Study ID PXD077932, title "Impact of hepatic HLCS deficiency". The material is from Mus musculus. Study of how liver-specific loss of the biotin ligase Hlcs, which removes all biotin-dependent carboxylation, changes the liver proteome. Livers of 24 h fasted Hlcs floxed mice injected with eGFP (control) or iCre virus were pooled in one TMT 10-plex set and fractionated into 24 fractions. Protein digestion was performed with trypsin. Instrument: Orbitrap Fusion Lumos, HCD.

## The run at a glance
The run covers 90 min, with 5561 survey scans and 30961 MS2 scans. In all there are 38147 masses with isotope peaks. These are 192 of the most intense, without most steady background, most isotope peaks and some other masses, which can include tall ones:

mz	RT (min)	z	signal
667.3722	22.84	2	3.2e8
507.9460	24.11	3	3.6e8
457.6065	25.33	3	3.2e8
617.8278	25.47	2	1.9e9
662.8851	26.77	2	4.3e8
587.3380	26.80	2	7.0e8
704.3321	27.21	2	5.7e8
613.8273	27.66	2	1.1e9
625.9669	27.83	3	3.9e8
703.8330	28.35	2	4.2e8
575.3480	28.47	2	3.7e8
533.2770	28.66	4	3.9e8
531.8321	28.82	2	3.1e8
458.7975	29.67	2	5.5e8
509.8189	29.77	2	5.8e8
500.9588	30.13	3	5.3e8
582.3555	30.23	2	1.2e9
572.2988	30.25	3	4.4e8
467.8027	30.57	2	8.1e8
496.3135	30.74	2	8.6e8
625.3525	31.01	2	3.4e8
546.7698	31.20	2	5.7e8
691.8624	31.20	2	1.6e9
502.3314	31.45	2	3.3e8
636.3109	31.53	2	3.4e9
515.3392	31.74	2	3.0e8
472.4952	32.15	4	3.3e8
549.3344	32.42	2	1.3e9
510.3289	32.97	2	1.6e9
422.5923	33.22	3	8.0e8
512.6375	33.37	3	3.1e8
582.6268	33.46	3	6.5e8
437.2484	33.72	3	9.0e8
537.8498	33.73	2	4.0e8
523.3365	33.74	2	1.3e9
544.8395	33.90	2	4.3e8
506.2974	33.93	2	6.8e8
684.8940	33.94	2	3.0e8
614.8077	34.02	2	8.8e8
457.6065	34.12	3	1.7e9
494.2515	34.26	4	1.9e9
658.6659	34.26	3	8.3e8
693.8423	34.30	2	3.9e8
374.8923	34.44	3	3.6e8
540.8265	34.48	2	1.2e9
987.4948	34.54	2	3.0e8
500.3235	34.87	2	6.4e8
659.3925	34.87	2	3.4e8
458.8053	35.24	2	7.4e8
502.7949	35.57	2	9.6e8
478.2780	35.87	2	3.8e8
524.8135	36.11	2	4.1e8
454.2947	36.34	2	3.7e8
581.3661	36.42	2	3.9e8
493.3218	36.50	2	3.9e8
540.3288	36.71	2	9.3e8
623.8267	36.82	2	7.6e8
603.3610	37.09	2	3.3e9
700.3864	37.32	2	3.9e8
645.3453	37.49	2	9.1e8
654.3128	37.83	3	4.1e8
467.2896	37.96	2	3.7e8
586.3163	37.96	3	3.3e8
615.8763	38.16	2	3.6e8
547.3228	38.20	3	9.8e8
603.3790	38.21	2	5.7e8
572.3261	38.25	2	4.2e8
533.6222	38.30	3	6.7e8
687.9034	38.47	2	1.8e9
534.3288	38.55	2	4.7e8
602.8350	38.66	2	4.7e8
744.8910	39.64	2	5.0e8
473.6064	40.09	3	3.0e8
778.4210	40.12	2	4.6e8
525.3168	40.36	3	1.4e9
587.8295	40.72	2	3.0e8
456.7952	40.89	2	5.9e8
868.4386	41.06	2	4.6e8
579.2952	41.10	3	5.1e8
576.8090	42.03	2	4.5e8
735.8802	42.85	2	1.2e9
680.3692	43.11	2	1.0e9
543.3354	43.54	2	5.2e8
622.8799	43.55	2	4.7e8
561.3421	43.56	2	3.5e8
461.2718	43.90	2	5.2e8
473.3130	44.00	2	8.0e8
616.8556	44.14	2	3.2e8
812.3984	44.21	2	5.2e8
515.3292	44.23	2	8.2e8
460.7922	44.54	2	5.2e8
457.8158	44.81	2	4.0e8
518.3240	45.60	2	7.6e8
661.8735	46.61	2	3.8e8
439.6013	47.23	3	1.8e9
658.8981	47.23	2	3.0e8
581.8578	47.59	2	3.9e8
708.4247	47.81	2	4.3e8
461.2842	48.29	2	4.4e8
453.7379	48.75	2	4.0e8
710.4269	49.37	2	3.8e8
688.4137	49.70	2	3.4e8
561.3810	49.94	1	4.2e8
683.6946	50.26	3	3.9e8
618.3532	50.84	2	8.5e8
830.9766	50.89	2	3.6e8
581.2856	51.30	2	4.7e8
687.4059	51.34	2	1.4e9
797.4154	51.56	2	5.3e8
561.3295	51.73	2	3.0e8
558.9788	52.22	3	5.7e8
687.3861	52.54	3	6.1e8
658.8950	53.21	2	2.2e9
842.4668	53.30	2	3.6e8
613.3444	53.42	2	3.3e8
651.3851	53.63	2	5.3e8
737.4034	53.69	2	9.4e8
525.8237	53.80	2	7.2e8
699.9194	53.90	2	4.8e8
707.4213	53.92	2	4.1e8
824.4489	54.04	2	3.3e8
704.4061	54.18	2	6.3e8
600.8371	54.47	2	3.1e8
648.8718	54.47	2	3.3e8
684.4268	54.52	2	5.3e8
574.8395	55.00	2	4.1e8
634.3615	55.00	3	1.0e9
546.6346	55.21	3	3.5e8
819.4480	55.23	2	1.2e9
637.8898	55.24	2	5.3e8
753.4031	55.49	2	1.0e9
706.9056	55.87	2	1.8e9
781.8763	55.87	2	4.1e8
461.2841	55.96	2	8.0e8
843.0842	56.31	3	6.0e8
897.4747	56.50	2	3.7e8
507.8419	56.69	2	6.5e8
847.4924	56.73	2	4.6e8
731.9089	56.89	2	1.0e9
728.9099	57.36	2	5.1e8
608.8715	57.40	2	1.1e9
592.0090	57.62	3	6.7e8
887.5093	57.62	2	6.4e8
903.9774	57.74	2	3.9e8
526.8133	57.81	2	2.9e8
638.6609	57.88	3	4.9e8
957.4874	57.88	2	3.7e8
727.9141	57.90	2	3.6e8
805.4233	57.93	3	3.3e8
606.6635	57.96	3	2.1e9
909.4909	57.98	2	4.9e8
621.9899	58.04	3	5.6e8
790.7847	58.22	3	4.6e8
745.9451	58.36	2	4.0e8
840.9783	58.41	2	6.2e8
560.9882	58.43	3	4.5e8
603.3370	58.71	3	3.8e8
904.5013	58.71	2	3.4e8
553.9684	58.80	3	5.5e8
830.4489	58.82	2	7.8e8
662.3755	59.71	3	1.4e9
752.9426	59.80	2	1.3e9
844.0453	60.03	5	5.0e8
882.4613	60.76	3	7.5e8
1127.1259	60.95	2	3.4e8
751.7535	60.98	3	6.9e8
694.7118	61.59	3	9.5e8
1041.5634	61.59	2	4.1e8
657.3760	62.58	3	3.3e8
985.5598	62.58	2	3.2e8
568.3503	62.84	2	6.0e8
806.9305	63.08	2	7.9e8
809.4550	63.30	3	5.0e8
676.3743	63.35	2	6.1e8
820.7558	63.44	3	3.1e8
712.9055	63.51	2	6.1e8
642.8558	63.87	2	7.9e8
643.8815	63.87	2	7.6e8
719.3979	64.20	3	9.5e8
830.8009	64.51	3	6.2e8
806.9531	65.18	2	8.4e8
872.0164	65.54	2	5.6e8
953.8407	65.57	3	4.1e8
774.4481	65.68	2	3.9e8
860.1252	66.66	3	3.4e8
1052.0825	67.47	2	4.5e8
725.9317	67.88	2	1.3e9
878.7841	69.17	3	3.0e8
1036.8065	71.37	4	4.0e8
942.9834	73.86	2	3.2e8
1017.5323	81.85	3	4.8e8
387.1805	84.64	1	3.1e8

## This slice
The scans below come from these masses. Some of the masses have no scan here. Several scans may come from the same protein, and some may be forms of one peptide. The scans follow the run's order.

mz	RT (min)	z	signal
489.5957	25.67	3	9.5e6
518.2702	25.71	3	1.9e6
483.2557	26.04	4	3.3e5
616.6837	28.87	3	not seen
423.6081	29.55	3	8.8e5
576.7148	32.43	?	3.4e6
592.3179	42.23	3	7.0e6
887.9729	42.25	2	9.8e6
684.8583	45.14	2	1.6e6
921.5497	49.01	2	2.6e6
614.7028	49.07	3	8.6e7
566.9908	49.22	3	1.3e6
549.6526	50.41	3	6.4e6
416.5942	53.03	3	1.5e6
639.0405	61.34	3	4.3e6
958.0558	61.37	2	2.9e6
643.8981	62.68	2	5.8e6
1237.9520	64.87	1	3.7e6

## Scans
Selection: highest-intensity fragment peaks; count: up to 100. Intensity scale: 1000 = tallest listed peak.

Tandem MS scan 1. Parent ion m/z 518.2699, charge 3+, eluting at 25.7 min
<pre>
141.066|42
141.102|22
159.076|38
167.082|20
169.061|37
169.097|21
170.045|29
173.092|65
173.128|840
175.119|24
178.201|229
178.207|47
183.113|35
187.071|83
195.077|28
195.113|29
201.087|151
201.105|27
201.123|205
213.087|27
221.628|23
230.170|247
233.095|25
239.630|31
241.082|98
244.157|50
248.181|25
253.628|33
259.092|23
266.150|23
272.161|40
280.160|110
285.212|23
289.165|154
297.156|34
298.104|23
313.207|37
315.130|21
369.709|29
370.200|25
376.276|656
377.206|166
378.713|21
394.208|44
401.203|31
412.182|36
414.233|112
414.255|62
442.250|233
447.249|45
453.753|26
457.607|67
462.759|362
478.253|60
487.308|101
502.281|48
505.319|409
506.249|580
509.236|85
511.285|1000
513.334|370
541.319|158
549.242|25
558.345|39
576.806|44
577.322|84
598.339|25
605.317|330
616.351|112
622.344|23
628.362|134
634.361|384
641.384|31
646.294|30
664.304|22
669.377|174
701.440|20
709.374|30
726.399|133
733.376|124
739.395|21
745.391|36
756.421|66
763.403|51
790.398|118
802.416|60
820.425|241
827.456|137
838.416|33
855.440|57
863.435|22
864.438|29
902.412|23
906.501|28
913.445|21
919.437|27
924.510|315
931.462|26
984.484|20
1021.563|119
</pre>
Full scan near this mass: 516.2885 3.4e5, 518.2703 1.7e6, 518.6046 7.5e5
Ranking:
- (tmt)-M(ox)EVQGEEEK(tmt) - firm, 99%
Fragment annotation:
376.276: y1
506.249: b2
505.319: y2
634.361: y3
605.317: b3
230.170: whole tag
820.425: y5
442.250: b2-CH4SO
669.377: b4-CH4SO
377.206: b1
541.319: b3-CH4SO
726.399: b5-CH4SO
733.376: b4
790.398: b5
616.351: y3-H2O
487.308: y2-H2O
577.322: a3
802.416: y5-H2O
478.253: a2
855.440: b6-CH4SO
763.403: y4
244.157: y2-H2O++
745.391: y4-H2O
919.437: b6
931.462: y6-NH3
902.412: b6-NH3
315.130: int. QGE
984.484: b7-CH4SO

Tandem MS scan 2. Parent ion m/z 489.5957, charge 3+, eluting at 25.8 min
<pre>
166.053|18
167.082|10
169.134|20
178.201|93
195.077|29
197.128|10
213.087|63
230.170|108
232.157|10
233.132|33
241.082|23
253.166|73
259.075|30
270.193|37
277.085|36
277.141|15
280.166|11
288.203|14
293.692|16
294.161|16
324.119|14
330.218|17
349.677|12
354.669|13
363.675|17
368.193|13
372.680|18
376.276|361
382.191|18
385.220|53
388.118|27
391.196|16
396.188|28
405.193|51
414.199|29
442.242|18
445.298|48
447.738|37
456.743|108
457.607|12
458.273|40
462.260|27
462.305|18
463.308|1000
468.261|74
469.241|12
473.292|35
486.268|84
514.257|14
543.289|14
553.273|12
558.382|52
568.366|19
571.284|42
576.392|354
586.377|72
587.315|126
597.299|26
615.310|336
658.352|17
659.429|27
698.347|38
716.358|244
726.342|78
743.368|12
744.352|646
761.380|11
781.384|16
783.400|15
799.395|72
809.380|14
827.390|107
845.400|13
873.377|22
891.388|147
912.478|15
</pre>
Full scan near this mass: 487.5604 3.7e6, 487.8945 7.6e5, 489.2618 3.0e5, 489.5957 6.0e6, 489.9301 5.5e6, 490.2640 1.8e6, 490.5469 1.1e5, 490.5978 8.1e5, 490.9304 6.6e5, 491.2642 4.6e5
Ranking:
- LRDTEEM(ox)LSK(tmt) - firm, 99%
Fragment annotation:
463.308: y2
744.352: b6
376.276: y1
576.392: y3
615.310: b5
716.358: a6
891.388: b7
587.315: a5
230.170: whole tag
827.390: b7-CH4SO
486.268: b4
726.342: b6-H2O
468.261: b4-H2O
253.166: b2-NH3
385.220: b3
558.382: y3-H2O
445.298: y2-H2O
458.273: a4
270.193: b2
277.085: int. EM(ox)
259.075: int. EM(ox)-H2O
659.429: y4-CH4SO
597.299: b5-H2O
873.377: b7-H2O
372.680: b6++
363.675: b6-H2O++
368.193: b3-NH3
469.241: b4-NH3
232.157: y2++

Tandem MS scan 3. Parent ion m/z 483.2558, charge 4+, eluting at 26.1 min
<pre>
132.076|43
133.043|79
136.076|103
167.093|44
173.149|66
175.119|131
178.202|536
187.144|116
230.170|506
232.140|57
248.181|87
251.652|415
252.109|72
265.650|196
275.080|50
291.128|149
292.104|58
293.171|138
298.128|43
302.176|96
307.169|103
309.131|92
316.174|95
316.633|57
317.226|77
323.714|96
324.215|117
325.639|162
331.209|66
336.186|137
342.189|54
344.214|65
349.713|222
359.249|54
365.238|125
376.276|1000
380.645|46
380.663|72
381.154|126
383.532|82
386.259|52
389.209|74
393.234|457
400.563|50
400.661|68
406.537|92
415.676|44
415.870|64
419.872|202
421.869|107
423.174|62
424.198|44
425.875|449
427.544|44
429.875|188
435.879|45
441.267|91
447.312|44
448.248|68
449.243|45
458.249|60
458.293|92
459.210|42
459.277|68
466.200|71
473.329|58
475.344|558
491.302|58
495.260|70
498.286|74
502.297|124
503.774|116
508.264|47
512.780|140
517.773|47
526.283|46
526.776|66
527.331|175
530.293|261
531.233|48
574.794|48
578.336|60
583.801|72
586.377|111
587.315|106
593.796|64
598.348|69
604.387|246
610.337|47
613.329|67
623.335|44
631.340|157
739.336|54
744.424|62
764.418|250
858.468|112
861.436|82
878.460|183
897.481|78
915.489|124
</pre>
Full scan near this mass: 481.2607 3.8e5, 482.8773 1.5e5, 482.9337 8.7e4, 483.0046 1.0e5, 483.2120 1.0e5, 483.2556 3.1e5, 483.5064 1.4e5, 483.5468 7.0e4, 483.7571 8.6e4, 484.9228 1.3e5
Ranking:
- (tmt)-YHTINGHNC(cam)EVK(tmt) - firm, 99%
Fragment annotation:
376.276: y1
475.344: y2
230.170: whole tag
393.234: b1
530.293: b2
764.418: y4
604.387: y3
265.650: b2++
878.460: y5
631.340: b3
365.238: a1
915.489: b6
502.297: a2
858.468: b5
586.377: y3-H2O
136.076: Y immonium
307.169: b3-H2O++
316.174: b3++
309.131: int. NGH
861.436: y5-NH3
133.043: C(cam) immonium
897.481: b6-H2O
252.109: int. HN
583.801: b8++
613.329: b3-H2O
526.776: b7++
593.796: y8++
423.174: int. NGHN
744.424: b4
458.249: b6++
359.249: y1-NH3
275.080: int. NC(cam)
574.794: b8-H2O++
508.264: y6++
517.773: b7-H2O++
449.243: b6-H2O++

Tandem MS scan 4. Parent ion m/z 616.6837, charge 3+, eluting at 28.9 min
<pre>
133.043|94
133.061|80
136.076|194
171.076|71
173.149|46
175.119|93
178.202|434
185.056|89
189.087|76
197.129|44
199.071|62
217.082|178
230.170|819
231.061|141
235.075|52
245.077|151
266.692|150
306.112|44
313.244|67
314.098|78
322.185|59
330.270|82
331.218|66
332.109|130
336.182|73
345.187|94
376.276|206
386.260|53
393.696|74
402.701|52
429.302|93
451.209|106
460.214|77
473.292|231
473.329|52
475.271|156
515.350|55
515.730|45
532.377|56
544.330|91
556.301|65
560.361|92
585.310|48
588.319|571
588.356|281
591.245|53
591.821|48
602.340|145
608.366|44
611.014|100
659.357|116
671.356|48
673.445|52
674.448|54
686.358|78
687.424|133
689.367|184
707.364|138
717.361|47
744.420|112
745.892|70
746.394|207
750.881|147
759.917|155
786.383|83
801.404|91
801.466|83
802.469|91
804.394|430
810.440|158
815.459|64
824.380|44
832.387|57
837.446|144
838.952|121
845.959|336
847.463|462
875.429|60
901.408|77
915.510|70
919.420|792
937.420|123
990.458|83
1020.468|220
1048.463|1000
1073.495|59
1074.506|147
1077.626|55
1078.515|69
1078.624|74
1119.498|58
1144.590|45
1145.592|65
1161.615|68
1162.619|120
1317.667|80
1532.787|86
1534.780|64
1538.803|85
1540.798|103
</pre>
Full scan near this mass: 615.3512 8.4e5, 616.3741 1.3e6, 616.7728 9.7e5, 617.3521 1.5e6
Ranking:
- (tmt)-TEQESK(tmt)GPTTRR - speculative, 35%
Fragment annotation:
230.170: whole tag
588.319: b3
804.394: b5
689.367: a4
175.119: y1
786.383: b5-H2O
331.218: b1
717.361: b4

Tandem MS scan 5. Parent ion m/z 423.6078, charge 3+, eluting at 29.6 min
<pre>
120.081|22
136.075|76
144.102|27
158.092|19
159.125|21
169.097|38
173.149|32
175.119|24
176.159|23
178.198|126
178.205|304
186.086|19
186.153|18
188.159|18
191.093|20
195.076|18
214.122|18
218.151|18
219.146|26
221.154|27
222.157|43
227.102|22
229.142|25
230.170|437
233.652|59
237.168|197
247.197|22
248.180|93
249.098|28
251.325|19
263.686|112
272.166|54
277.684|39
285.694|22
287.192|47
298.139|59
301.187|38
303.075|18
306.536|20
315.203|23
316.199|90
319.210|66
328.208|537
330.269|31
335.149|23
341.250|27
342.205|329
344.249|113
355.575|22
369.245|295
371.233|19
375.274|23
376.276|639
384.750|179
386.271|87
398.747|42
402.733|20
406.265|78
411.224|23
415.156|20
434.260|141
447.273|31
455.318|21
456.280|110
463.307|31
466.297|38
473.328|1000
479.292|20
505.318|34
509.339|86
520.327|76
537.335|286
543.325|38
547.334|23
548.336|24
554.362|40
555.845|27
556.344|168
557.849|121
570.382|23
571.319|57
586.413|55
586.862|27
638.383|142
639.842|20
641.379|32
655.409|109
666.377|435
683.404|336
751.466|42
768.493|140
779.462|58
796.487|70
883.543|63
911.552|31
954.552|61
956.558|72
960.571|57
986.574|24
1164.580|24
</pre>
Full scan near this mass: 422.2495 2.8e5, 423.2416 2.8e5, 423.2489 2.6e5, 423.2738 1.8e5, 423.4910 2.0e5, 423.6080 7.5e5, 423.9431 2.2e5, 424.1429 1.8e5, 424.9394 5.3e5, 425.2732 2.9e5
Ranking:
- (tmt)-RPAELPK(tmt) - good, 95%
Fragment annotation:
473.328: y2
376.276: y1
230.170: whole tag
666.377: b4-NH3
683.404: b4
342.205: b4++
537.335: b3-NH3
237.168: y2++
768.493: a5
655.409: a4
386.271: b1
796.487: b5
883.543: y6
298.139: int. PAE
233.652: b2-NH3++
779.462: b5-NH3
586.413: y3
398.747: b5++
554.362: b3
277.684: b3++
169.097: int. PA
466.297: b2-NH3
447.273: b6++
411.224: int. PAEL
455.318: y2-H2O

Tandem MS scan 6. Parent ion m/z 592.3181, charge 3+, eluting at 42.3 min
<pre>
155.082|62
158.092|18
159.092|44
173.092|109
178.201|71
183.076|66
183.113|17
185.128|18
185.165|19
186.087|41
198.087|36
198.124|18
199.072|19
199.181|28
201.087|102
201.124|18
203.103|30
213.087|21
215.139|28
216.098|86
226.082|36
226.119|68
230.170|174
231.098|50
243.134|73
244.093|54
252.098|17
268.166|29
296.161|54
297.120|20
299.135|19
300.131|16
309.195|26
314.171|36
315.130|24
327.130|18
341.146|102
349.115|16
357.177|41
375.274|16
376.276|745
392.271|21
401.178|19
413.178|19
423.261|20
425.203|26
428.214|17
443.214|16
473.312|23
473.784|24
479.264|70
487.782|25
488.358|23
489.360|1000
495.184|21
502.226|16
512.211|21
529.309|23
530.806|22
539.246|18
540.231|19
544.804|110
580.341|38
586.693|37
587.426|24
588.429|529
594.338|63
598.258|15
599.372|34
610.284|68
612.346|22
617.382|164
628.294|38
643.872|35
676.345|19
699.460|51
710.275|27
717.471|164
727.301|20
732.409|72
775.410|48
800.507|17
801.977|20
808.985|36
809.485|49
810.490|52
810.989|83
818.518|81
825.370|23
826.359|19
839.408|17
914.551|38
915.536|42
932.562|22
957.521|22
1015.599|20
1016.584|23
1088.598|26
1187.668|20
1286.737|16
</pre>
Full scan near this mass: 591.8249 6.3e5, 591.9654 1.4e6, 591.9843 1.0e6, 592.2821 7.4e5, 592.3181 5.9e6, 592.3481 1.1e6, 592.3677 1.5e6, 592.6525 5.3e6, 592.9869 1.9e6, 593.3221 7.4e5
Ranking:
- EALENANTNTEVLK(tmt) - firm, 99%
Fragment annotation:
489.360: y2
376.276: y1
588.429: y3
230.170: whole tag
717.471: y4
173.092: a2
201.087: b2
216.098: int. NT
818.518: y5
243.134: int. LE
610.284: b6-H2O
183.076: b2-H2O
244.093: int. EN
296.161: b3-H2O
699.460: y4-H2O
231.098: int. TE
915.536: y6-NH3
357.177: int. LEN
186.087: int. NA
628.294: b6
914.551: y6-H2O
226.082: int. EN-H2O
314.171: b3
198.087: int. NT-H2O
203.103: int. TE-CO
215.139: int. LE-CO
425.203: b4-H2O
315.130: int. ENA
825.370: b8-H2O
1016.584: y7-NH3
932.562: y6
213.087: int. TE-H2O
1015.599: y7-H2O
297.120: int. ENA-H2O
826.359: b8-NH3
540.231: b5-NH3
401.178: int. NANT
158.092: int. NA-CO
185.128: int. AL
539.246: b5-H2O
800.507: y5-H2O
428.214: int. ALEN
300.131: int. NAN
443.214: b4

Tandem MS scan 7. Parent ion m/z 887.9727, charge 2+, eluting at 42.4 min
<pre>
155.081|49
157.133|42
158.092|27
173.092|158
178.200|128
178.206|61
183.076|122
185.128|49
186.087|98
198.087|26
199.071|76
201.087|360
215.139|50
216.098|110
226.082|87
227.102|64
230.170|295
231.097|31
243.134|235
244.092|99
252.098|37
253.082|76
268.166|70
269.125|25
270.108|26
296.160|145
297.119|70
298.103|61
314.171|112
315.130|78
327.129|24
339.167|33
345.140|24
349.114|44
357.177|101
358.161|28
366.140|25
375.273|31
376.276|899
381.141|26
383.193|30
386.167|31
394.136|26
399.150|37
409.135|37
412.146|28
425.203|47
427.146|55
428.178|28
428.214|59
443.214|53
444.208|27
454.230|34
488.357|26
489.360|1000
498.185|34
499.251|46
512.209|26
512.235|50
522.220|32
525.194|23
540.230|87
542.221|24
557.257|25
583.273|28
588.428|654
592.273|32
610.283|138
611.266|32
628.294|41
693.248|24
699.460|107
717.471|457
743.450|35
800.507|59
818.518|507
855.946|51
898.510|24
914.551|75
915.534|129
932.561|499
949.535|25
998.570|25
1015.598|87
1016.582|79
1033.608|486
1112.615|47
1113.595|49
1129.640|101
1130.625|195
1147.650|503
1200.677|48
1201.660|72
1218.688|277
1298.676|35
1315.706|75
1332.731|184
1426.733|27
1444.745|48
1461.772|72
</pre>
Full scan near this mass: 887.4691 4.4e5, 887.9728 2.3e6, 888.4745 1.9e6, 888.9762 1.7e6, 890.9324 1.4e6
Same neutral mass as scan 6, in a different charge state and at about the same time. The peaks in common include scan 6's b4, b6, y1, y2, y3, y4, y5 and y6.
Ranking:
- EALENANTNTEVLK(tmt) - firm, 99%
Fragment annotation:
489.360: y2
376.276: y1
588.428: y3
818.518: y5
1147.650: y8
932.561: y6
1033.608: y7
717.471: y4
201.087: b2
230.170: whole tag
1218.688: y9
243.134: int. LE
1130.625: y8-NH3
1332.731: y10
173.092: a2
296.160: b3-H2O
610.283: b6-H2O
915.534: y6-NH3
183.076: b2-H2O
314.171: b3
216.098: int. NT
699.460: y4-H2O
1129.640: y8-H2O
357.177: int. LEN
244.092: int. EN
186.087: int. NA
540.230: b5-NH3
226.082: int. EN-H2O
1015.598: y7-H2O
1016.582: y7-NH3
315.130: int. ENA
914.551: y6-H2O
1315.706: y10-NH3
1461.772: y11
1201.660: y9-NH3
297.119: int. ENA-H2O
428.214: int. ALEN
800.507: y5-H2O
443.214: b4
215.139: int. LE-CO
185.128: int. AL
1200.677: y9-H2O
1444.745: y11-NH3
425.203: b4-H2O
157.133: int. AL-CO
628.294: b6
339.167: int. LEN-H2O
611.266: b6-NH3
231.097: int. TE
444.208: int. NTEV
158.092: int. NA-CO
198.087: int. NT-H2O
557.257: b5
327.129: int. NTE-H2O
345.140: int. NTE

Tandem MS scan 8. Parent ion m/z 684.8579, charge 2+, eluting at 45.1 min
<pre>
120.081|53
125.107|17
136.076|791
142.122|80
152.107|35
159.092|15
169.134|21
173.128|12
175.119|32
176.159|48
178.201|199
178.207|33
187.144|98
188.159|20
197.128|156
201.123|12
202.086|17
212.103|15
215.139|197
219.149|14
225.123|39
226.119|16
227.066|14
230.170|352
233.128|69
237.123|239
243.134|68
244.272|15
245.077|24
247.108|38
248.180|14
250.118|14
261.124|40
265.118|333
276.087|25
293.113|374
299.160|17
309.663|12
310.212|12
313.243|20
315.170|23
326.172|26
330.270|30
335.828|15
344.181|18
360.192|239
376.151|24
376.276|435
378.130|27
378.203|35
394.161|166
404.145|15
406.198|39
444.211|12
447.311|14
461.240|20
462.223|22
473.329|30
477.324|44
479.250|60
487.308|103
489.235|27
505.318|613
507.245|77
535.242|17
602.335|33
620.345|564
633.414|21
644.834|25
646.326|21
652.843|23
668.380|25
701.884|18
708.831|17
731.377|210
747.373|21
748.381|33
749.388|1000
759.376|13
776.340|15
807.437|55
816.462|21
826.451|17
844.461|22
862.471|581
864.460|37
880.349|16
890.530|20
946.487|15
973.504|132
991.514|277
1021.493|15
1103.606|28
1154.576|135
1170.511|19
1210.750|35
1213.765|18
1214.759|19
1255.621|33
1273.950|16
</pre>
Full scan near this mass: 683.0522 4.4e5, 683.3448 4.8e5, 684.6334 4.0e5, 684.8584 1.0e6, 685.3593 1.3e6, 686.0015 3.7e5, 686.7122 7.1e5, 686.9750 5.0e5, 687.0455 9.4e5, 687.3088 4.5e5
Ranking:
- LTYEIEDEK(tmt) - firm, 99%
Fragment annotation:
749.388: y4
136.076: Y immonium
505.318: y2
862.471: y5
620.345: y3
376.276: y1
293.113: int. YE
230.170: whole tag
265.118: int. TY
991.514: y6
360.192: b3-H2O
237.123: int. TY-CO
731.377: y4-H2O
215.139: b2
394.161: int. TYE
197.128: b2-H2O
1154.576: y7
973.504: y6-H2O
487.308: y2-H2O
187.144: a2
507.245: b4
243.134: int. EI
479.250: a4
225.123: int. EI-H2O
406.198: int. YEI
247.108: int. TY-H2O
378.203: b3
602.335: y3-H2O
1255.621: y8
489.235: b4-H2O
376.151: int. TYE-H2O
245.077: int. ED
844.461: y5-H2O
535.242: int. YEIE
227.066: int. ED-H2O

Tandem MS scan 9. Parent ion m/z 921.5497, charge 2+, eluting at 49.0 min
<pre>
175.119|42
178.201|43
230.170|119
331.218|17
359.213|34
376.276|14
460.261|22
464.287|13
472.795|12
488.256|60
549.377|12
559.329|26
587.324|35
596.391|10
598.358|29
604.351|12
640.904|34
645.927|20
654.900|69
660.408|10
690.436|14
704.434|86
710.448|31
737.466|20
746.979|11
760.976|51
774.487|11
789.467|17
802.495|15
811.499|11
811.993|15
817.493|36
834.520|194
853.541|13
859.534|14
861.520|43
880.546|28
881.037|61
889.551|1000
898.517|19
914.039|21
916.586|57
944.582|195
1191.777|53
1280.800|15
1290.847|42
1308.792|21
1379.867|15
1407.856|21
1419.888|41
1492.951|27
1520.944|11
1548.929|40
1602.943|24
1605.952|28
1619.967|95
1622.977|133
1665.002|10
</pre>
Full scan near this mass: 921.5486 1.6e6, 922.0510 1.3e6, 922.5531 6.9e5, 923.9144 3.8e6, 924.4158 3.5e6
Ranking:
- (tmt)-EEVK(tmt)PPGIVIM(ox)R - firm, 99%
Fragment annotation:
889.551: prec-CH4SO++
944.582: b4
834.520: y8-CH4SO
230.170: whole tag
704.434: b9++
654.900: b8++
488.256: b2
916.586: a4
1191.777: y9-CH4SO
760.976: b10++
175.119: y1
1290.847: y10-CH4SO
1419.888: y11-CH4SO
587.324: b3
359.213: b1
598.358: b7++
1492.951: a10
559.329: a3
460.261: a2
1308.792: b8
1407.856: b9
737.466: y7-CH4SO
898.517: y8
331.218: a1
1280.800: a8
1379.867: a9
464.287: int. PPGIV
1520.944: b10

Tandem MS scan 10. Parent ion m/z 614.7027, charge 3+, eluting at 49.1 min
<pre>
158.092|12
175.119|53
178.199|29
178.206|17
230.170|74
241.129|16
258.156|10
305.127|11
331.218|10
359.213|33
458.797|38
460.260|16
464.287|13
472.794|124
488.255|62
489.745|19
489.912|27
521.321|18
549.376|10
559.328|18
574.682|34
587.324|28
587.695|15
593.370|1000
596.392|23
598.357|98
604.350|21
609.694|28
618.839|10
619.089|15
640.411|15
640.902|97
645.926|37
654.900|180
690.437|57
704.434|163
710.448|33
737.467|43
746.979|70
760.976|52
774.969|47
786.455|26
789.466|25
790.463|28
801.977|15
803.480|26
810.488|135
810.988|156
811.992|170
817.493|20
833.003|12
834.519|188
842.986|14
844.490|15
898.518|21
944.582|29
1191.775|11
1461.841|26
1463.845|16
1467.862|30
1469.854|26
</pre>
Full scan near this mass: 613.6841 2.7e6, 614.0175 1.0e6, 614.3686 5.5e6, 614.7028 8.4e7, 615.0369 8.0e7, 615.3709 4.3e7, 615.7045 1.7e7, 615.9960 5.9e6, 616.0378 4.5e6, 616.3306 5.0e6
Same neutral mass as scan 9, at another charge and at about the same time. The peaks in common include that scan's b3, b4, b7++, b8++, b9++, b10++, y1 and y8.
Ranking:
- (tmt)-EEVK(tmt)PPGIVIM(ox)R - firm, 99%
Fragment annotation:
593.370: prec-CH4SO+++
834.519: y8-CH4SO
654.900: b8++
704.434: b9++
472.794: b4++
598.357: b7++
230.170: whole tag
488.255: b2
175.119: y1
760.976: b10++
737.467: y7-CH4SO
359.213: b1
944.582: b4
587.324: b3
898.518: y8
559.328: a3
521.321: b5++
460.260: a2
640.411: y6-CH4SO
464.287: int. PPGIV
158.092: y1-NH3
1191.775: y9-CH4SO
305.127: y2-NH3
331.218: a1
258.156: y2-CH4SO

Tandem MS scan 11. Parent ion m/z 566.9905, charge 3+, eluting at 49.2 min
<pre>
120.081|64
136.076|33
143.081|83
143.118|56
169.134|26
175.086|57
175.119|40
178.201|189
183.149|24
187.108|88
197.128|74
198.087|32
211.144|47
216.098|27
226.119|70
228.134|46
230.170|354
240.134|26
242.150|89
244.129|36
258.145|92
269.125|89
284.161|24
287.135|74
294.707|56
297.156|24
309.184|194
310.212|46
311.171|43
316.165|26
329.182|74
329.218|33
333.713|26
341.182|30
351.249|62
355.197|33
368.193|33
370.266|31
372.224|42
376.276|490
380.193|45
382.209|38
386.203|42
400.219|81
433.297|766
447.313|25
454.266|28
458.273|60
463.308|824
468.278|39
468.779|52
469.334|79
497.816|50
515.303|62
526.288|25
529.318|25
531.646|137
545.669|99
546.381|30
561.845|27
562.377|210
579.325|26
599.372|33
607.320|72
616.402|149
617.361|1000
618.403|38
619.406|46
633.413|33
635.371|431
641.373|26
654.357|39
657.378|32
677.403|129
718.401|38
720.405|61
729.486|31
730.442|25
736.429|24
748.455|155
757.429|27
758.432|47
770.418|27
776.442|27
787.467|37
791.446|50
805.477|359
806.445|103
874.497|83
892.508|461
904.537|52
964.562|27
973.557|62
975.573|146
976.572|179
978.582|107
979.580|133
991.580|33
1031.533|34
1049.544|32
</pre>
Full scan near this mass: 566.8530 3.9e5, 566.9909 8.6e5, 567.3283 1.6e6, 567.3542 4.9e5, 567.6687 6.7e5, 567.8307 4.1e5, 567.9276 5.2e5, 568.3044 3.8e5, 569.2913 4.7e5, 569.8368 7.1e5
Ranking:
- LNLEHIATSSAVSK(tmt) - firm, 99%
Fragment annotation:
463.308: y2
376.276: y1
230.170: whole tag
562.377: y3
607.320: b5
720.405: b6
791.446: b7
228.134: b2
633.413: y4
579.325: a5

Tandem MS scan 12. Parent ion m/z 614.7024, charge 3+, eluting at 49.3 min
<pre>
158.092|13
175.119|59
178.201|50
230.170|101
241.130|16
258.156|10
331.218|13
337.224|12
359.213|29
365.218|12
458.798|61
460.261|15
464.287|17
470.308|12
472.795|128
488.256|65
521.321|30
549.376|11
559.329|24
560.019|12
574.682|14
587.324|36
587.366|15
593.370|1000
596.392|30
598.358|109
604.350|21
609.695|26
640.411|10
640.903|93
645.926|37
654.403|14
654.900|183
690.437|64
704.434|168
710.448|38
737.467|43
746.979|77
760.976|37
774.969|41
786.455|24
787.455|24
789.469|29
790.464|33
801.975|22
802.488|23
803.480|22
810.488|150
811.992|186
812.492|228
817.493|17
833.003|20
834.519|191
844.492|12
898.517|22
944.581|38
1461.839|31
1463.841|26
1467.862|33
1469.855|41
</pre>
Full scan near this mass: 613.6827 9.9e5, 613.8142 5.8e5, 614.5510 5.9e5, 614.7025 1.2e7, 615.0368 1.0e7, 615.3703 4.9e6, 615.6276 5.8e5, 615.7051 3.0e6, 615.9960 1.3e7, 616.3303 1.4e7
Same neutral mass as scan 9, at another charge and at about the same time. The peaks in common include that scan's b3, b4, b7++, b8++, b9++, b10++, y1 and y8.
Ranking:
- (tmt)-EEVK(tmt)PPGIVIM(ox)R - firm, 99%
Fragment annotation:
593.370: prec-CH4SO+++
834.519: y8-CH4SO
654.900: b8++
704.434: b9++
472.795: b4++
598.358: b7++
230.170: whole tag
488.256: b2
175.119: y1
737.467: y7-CH4SO
944.581: b4
760.976: b10++
587.324: b3
521.321: b5++
359.213: b1
559.329: a3
898.517: y8
464.287: int. PPGIV
460.261: a2
331.218: a1
158.092: y1-NH3
365.218: int. PPGI
470.308: y4-CH4SO
640.411: y6-CH4SO
258.156: y2-CH4SO

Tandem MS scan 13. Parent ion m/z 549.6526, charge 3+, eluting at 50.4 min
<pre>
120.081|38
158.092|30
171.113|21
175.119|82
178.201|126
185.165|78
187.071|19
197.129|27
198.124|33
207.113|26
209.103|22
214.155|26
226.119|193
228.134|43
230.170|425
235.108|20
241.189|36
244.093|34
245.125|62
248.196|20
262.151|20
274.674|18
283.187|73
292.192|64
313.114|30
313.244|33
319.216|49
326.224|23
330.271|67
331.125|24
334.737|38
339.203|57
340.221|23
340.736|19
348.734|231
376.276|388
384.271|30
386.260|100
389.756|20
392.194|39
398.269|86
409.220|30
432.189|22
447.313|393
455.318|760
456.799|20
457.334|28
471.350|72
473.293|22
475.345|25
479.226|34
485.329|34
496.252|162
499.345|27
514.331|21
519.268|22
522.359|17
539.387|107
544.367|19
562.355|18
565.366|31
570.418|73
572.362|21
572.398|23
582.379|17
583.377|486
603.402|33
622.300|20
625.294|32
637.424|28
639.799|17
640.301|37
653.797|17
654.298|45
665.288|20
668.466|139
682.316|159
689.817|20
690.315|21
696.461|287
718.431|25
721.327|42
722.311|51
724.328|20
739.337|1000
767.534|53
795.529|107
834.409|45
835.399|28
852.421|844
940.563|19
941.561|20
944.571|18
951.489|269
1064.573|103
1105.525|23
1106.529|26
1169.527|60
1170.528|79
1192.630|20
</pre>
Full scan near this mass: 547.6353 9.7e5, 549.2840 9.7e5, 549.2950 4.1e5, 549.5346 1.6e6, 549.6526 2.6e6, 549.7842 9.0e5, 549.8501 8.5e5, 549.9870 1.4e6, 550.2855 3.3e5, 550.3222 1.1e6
Ranking:
- K(tmt)PQLVIGGESFSR - firm, 99%
Fragment annotation:
739.337: y7
852.421: y8
455.318: b2
583.377: b3
230.170: whole tag
696.461: b4
951.489: y9
348.734: b4++
226.119: int. PQ
496.252: y4
682.316: y6
668.466: a4
795.529: b5
1064.573: y10
398.269: b5++
175.119: y1
283.187: b3-H2O++
330.271: a1
292.192: b3++
245.125: y2-NH3
339.203: int. PQL
767.534: a5
722.311: y7-NH3
834.409: y8-H2O
228.134: int. IGG
721.327: y7-H2O
392.194: y3-NH3
120.081: F immonium
244.093: int. GGE
479.226: y4-NH3
198.124: int. PQ-CO
625.294: y5
565.366: b3-H2O
409.220: y3
158.092: y1-NH3
835.399: y8-NH3
207.113: int. SF-CO
331.125: int. GGES
340.221: b4-NH3++
171.113: int. IG
389.756: b5-NH3++
235.108: int. SF
262.151: y2
665.288: y6-NH3
1192.630: y11
187.071: int. GE

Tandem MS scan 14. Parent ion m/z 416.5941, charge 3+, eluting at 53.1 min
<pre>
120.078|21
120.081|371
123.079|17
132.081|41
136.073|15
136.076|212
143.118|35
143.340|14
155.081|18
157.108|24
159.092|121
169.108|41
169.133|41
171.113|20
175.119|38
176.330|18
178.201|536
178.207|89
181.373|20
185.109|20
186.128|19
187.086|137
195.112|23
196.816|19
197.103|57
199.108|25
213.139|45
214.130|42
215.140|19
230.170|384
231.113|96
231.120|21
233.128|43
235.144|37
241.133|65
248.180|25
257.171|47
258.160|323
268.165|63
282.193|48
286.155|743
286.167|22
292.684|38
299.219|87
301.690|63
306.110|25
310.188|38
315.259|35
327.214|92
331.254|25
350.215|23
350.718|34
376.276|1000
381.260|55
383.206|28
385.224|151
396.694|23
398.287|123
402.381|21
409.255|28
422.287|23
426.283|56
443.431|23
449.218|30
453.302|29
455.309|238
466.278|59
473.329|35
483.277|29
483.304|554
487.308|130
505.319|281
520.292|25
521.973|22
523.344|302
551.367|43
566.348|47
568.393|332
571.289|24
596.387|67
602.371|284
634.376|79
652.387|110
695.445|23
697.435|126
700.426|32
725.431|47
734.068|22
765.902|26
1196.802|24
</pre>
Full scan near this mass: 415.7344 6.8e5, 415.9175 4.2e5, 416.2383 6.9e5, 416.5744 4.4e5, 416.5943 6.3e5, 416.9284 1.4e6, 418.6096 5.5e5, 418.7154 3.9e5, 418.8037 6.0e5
Ranking:
- RGLVGIEFK(tmt) - firm, 99%
Fragment annotation:
376.276: y1
483.304: b5
230.170: whole tag
120.081: F immonium
568.393: a6
523.344: y2
455.309: a5
697.435: a7
398.287: a4
652.387: y3
327.214: b3
299.219: a3
634.376: y3-H2O
596.387: b6
466.278: b5-NH3
197.103: b2-NH3
426.283: b4
725.431: b7
214.130: b2
310.188: b3-NH3
409.255: b4-NH3

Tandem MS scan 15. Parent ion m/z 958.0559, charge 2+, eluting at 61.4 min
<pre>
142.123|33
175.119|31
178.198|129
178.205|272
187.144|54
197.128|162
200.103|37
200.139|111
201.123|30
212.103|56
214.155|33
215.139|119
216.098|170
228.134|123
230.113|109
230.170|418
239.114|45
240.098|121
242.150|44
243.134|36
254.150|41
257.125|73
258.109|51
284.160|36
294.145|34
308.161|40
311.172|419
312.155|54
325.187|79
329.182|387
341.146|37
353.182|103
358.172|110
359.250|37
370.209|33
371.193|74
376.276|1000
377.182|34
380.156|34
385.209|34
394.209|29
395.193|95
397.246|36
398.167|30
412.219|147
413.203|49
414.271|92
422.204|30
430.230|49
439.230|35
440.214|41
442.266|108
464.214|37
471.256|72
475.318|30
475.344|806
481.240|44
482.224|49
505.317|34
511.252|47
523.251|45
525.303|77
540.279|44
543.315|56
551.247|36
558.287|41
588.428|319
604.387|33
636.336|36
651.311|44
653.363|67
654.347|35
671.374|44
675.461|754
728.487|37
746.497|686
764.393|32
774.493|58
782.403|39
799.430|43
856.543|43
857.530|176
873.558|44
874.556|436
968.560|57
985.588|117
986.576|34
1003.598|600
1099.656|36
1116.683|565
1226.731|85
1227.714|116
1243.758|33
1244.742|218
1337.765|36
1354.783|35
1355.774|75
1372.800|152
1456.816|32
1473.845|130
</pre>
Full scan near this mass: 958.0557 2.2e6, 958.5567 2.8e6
Ranking:
- ITNLTQQLEQASIVK(tmt) - firm, 99%
Fragment annotation:
376.276: y1
475.344: y2
675.461: y4
746.497: y5
1003.598: y7
1116.683: y8
874.556: y6
311.172: b3-H2O
230.170: whole tag
329.182: b3
588.428: y3
1244.742: y9
857.530: y6-NH3
216.098: int. TN
197.128: b2-H2O
1372.800: y10
1473.845: y11
228.134: int. NL
240.098: int. EQ-H2O
215.139: b2
985.588: y7-H2O
1227.714: y9-NH3
200.139: int. NL-CO
358.172: int. TQQ
230.113: int. TQ
442.266: b4
353.182: int. QLE-H2O
414.271: a4
1226.731: y9-H2O
525.303: b5-H2O
1355.774: y10-NH3
371.193: int. QLE
257.125: int. QQ
471.256: int. LTQQ
653.363: b6-H2O
212.103: int. TQ-H2O
543.315: b5
312.155: b3-NH3
187.144: a2
258.109: int. EQ
430.230: int. TNLT
242.150: int. QL
671.374: b6
856.543: y6-H2O
799.430: b7
782.403: b7-NH3
728.487: y5-H2O
200.103: int. QA
359.250: y1-NH3
243.134: int. LE
1099.656: y8-NH3
1354.783: y10-H2O
654.347: b6-NH3
986.576: y7-NH3
214.155: int. QL-CO
370.209: int. QQL
1456.816: y11-NH3
201.123: int. SI

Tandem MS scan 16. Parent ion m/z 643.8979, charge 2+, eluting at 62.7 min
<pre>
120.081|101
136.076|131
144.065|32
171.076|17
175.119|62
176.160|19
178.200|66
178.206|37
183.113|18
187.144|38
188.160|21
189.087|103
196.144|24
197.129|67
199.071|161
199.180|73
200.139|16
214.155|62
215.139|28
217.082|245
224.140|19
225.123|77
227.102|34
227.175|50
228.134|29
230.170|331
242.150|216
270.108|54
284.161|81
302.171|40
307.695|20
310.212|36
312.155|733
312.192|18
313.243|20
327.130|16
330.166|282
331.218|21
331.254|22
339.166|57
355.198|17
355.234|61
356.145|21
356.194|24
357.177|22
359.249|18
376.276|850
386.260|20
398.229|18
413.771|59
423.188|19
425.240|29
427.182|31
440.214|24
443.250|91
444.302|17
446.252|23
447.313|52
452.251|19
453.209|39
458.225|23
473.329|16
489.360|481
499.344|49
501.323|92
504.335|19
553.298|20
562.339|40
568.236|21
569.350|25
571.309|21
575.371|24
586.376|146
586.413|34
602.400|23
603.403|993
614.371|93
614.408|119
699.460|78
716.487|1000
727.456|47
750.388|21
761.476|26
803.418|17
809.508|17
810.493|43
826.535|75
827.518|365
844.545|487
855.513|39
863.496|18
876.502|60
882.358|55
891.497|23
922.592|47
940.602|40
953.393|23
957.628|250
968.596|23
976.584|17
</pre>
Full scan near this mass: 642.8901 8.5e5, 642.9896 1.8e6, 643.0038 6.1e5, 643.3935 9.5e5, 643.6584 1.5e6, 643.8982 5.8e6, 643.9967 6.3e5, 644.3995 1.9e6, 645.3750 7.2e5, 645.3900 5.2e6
Ranking:
- DTILQLNLK(tmt) - firm, 99%
Fragment annotation:
716.487: y4
603.403: y3
376.276: y1
312.155: b3-H2O
844.545: y5
489.360: y2
827.518: y5-NH3
230.170: whole tag
330.166: b3
957.628: y6
217.082: b2
242.150: int. LQ
199.071: b2-H2O
189.087: a2
443.250: b4
699.460: y4-NH3
199.180: int. IL-CO
197.129: int. TI-H2O
214.155: int. LQ-CO
355.234: int. ILQ
227.175: int. IL
940.602: y6-NH3
302.171: a3
187.144: int. TI-CO
425.240: b4-H2O
228.134: int. LN
215.139: int. TI
356.194: int. QLN
571.309: b5
553.298: b5-H2O
359.249: y1-NH3
200.139: int. LN-CO

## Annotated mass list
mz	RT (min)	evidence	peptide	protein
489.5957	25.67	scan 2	LRDTEEM(ox)LSK(tmt)	Chmp4b
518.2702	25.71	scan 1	(tmt)-M(ox)EVQGEEEK(tmt)	Pex14
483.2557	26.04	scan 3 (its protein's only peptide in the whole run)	(tmt)-YHTINGHNC(cam)EVK(tmt)	Hnrnpa3 (rests on one peptide)
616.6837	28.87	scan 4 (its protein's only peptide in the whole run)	(tmt)-TEQESK(tmt)GPTTRR (only a guess)	Itsn2, if the peptide is right (rests on one peptide)
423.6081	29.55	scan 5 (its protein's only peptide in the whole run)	(tmt)-RPAELPK(tmt)	Pgap1 (rests on one peptide)
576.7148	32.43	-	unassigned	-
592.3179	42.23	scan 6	EALENANTNTEVLK(tmt)	Chmp4b
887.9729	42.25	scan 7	EALENANTNTEVLK(tmt)	Chmp4b
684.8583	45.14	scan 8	LTYEIEDEK(tmt)	Dsp
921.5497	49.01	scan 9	(tmt)-EEVK(tmt)PPGIVIM(ox)R	Phyh
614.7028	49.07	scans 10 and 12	(tmt)-EEVK(tmt)PPGIVIM(ox)R	Phyh
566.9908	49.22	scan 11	LNLEHIATSSAVSK(tmt)	Vps35
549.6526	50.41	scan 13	K(tmt)PQLVIGGESFSR	Abhd3
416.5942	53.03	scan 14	RGLVGIEFK(tmt)	Dsp
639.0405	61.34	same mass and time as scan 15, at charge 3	ITNLTQQLEQASIVK(tmt)	Dsp
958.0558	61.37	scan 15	ITNLTQQLEQASIVK(tmt)	Dsp
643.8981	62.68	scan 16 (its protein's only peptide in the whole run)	DTILQLNLK(tmt)	Gna11 (or a close relative) (rests on one peptide)
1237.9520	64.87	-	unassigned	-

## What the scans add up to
- Scans 2, 6 and 7: 2 peptides of Charged multivesicular body protein 4b (Chmp4b, Q9D8B3). These scans cover residues 29-38 and 94-107 of its 224 residues.
- Scans 8, 14 and 15: 3 peptides of Desmoplakin (Dsp, E9Q557). These scans cover residues 1126-1134, 1624-1638 and 2330-2338 of its 2883 residues.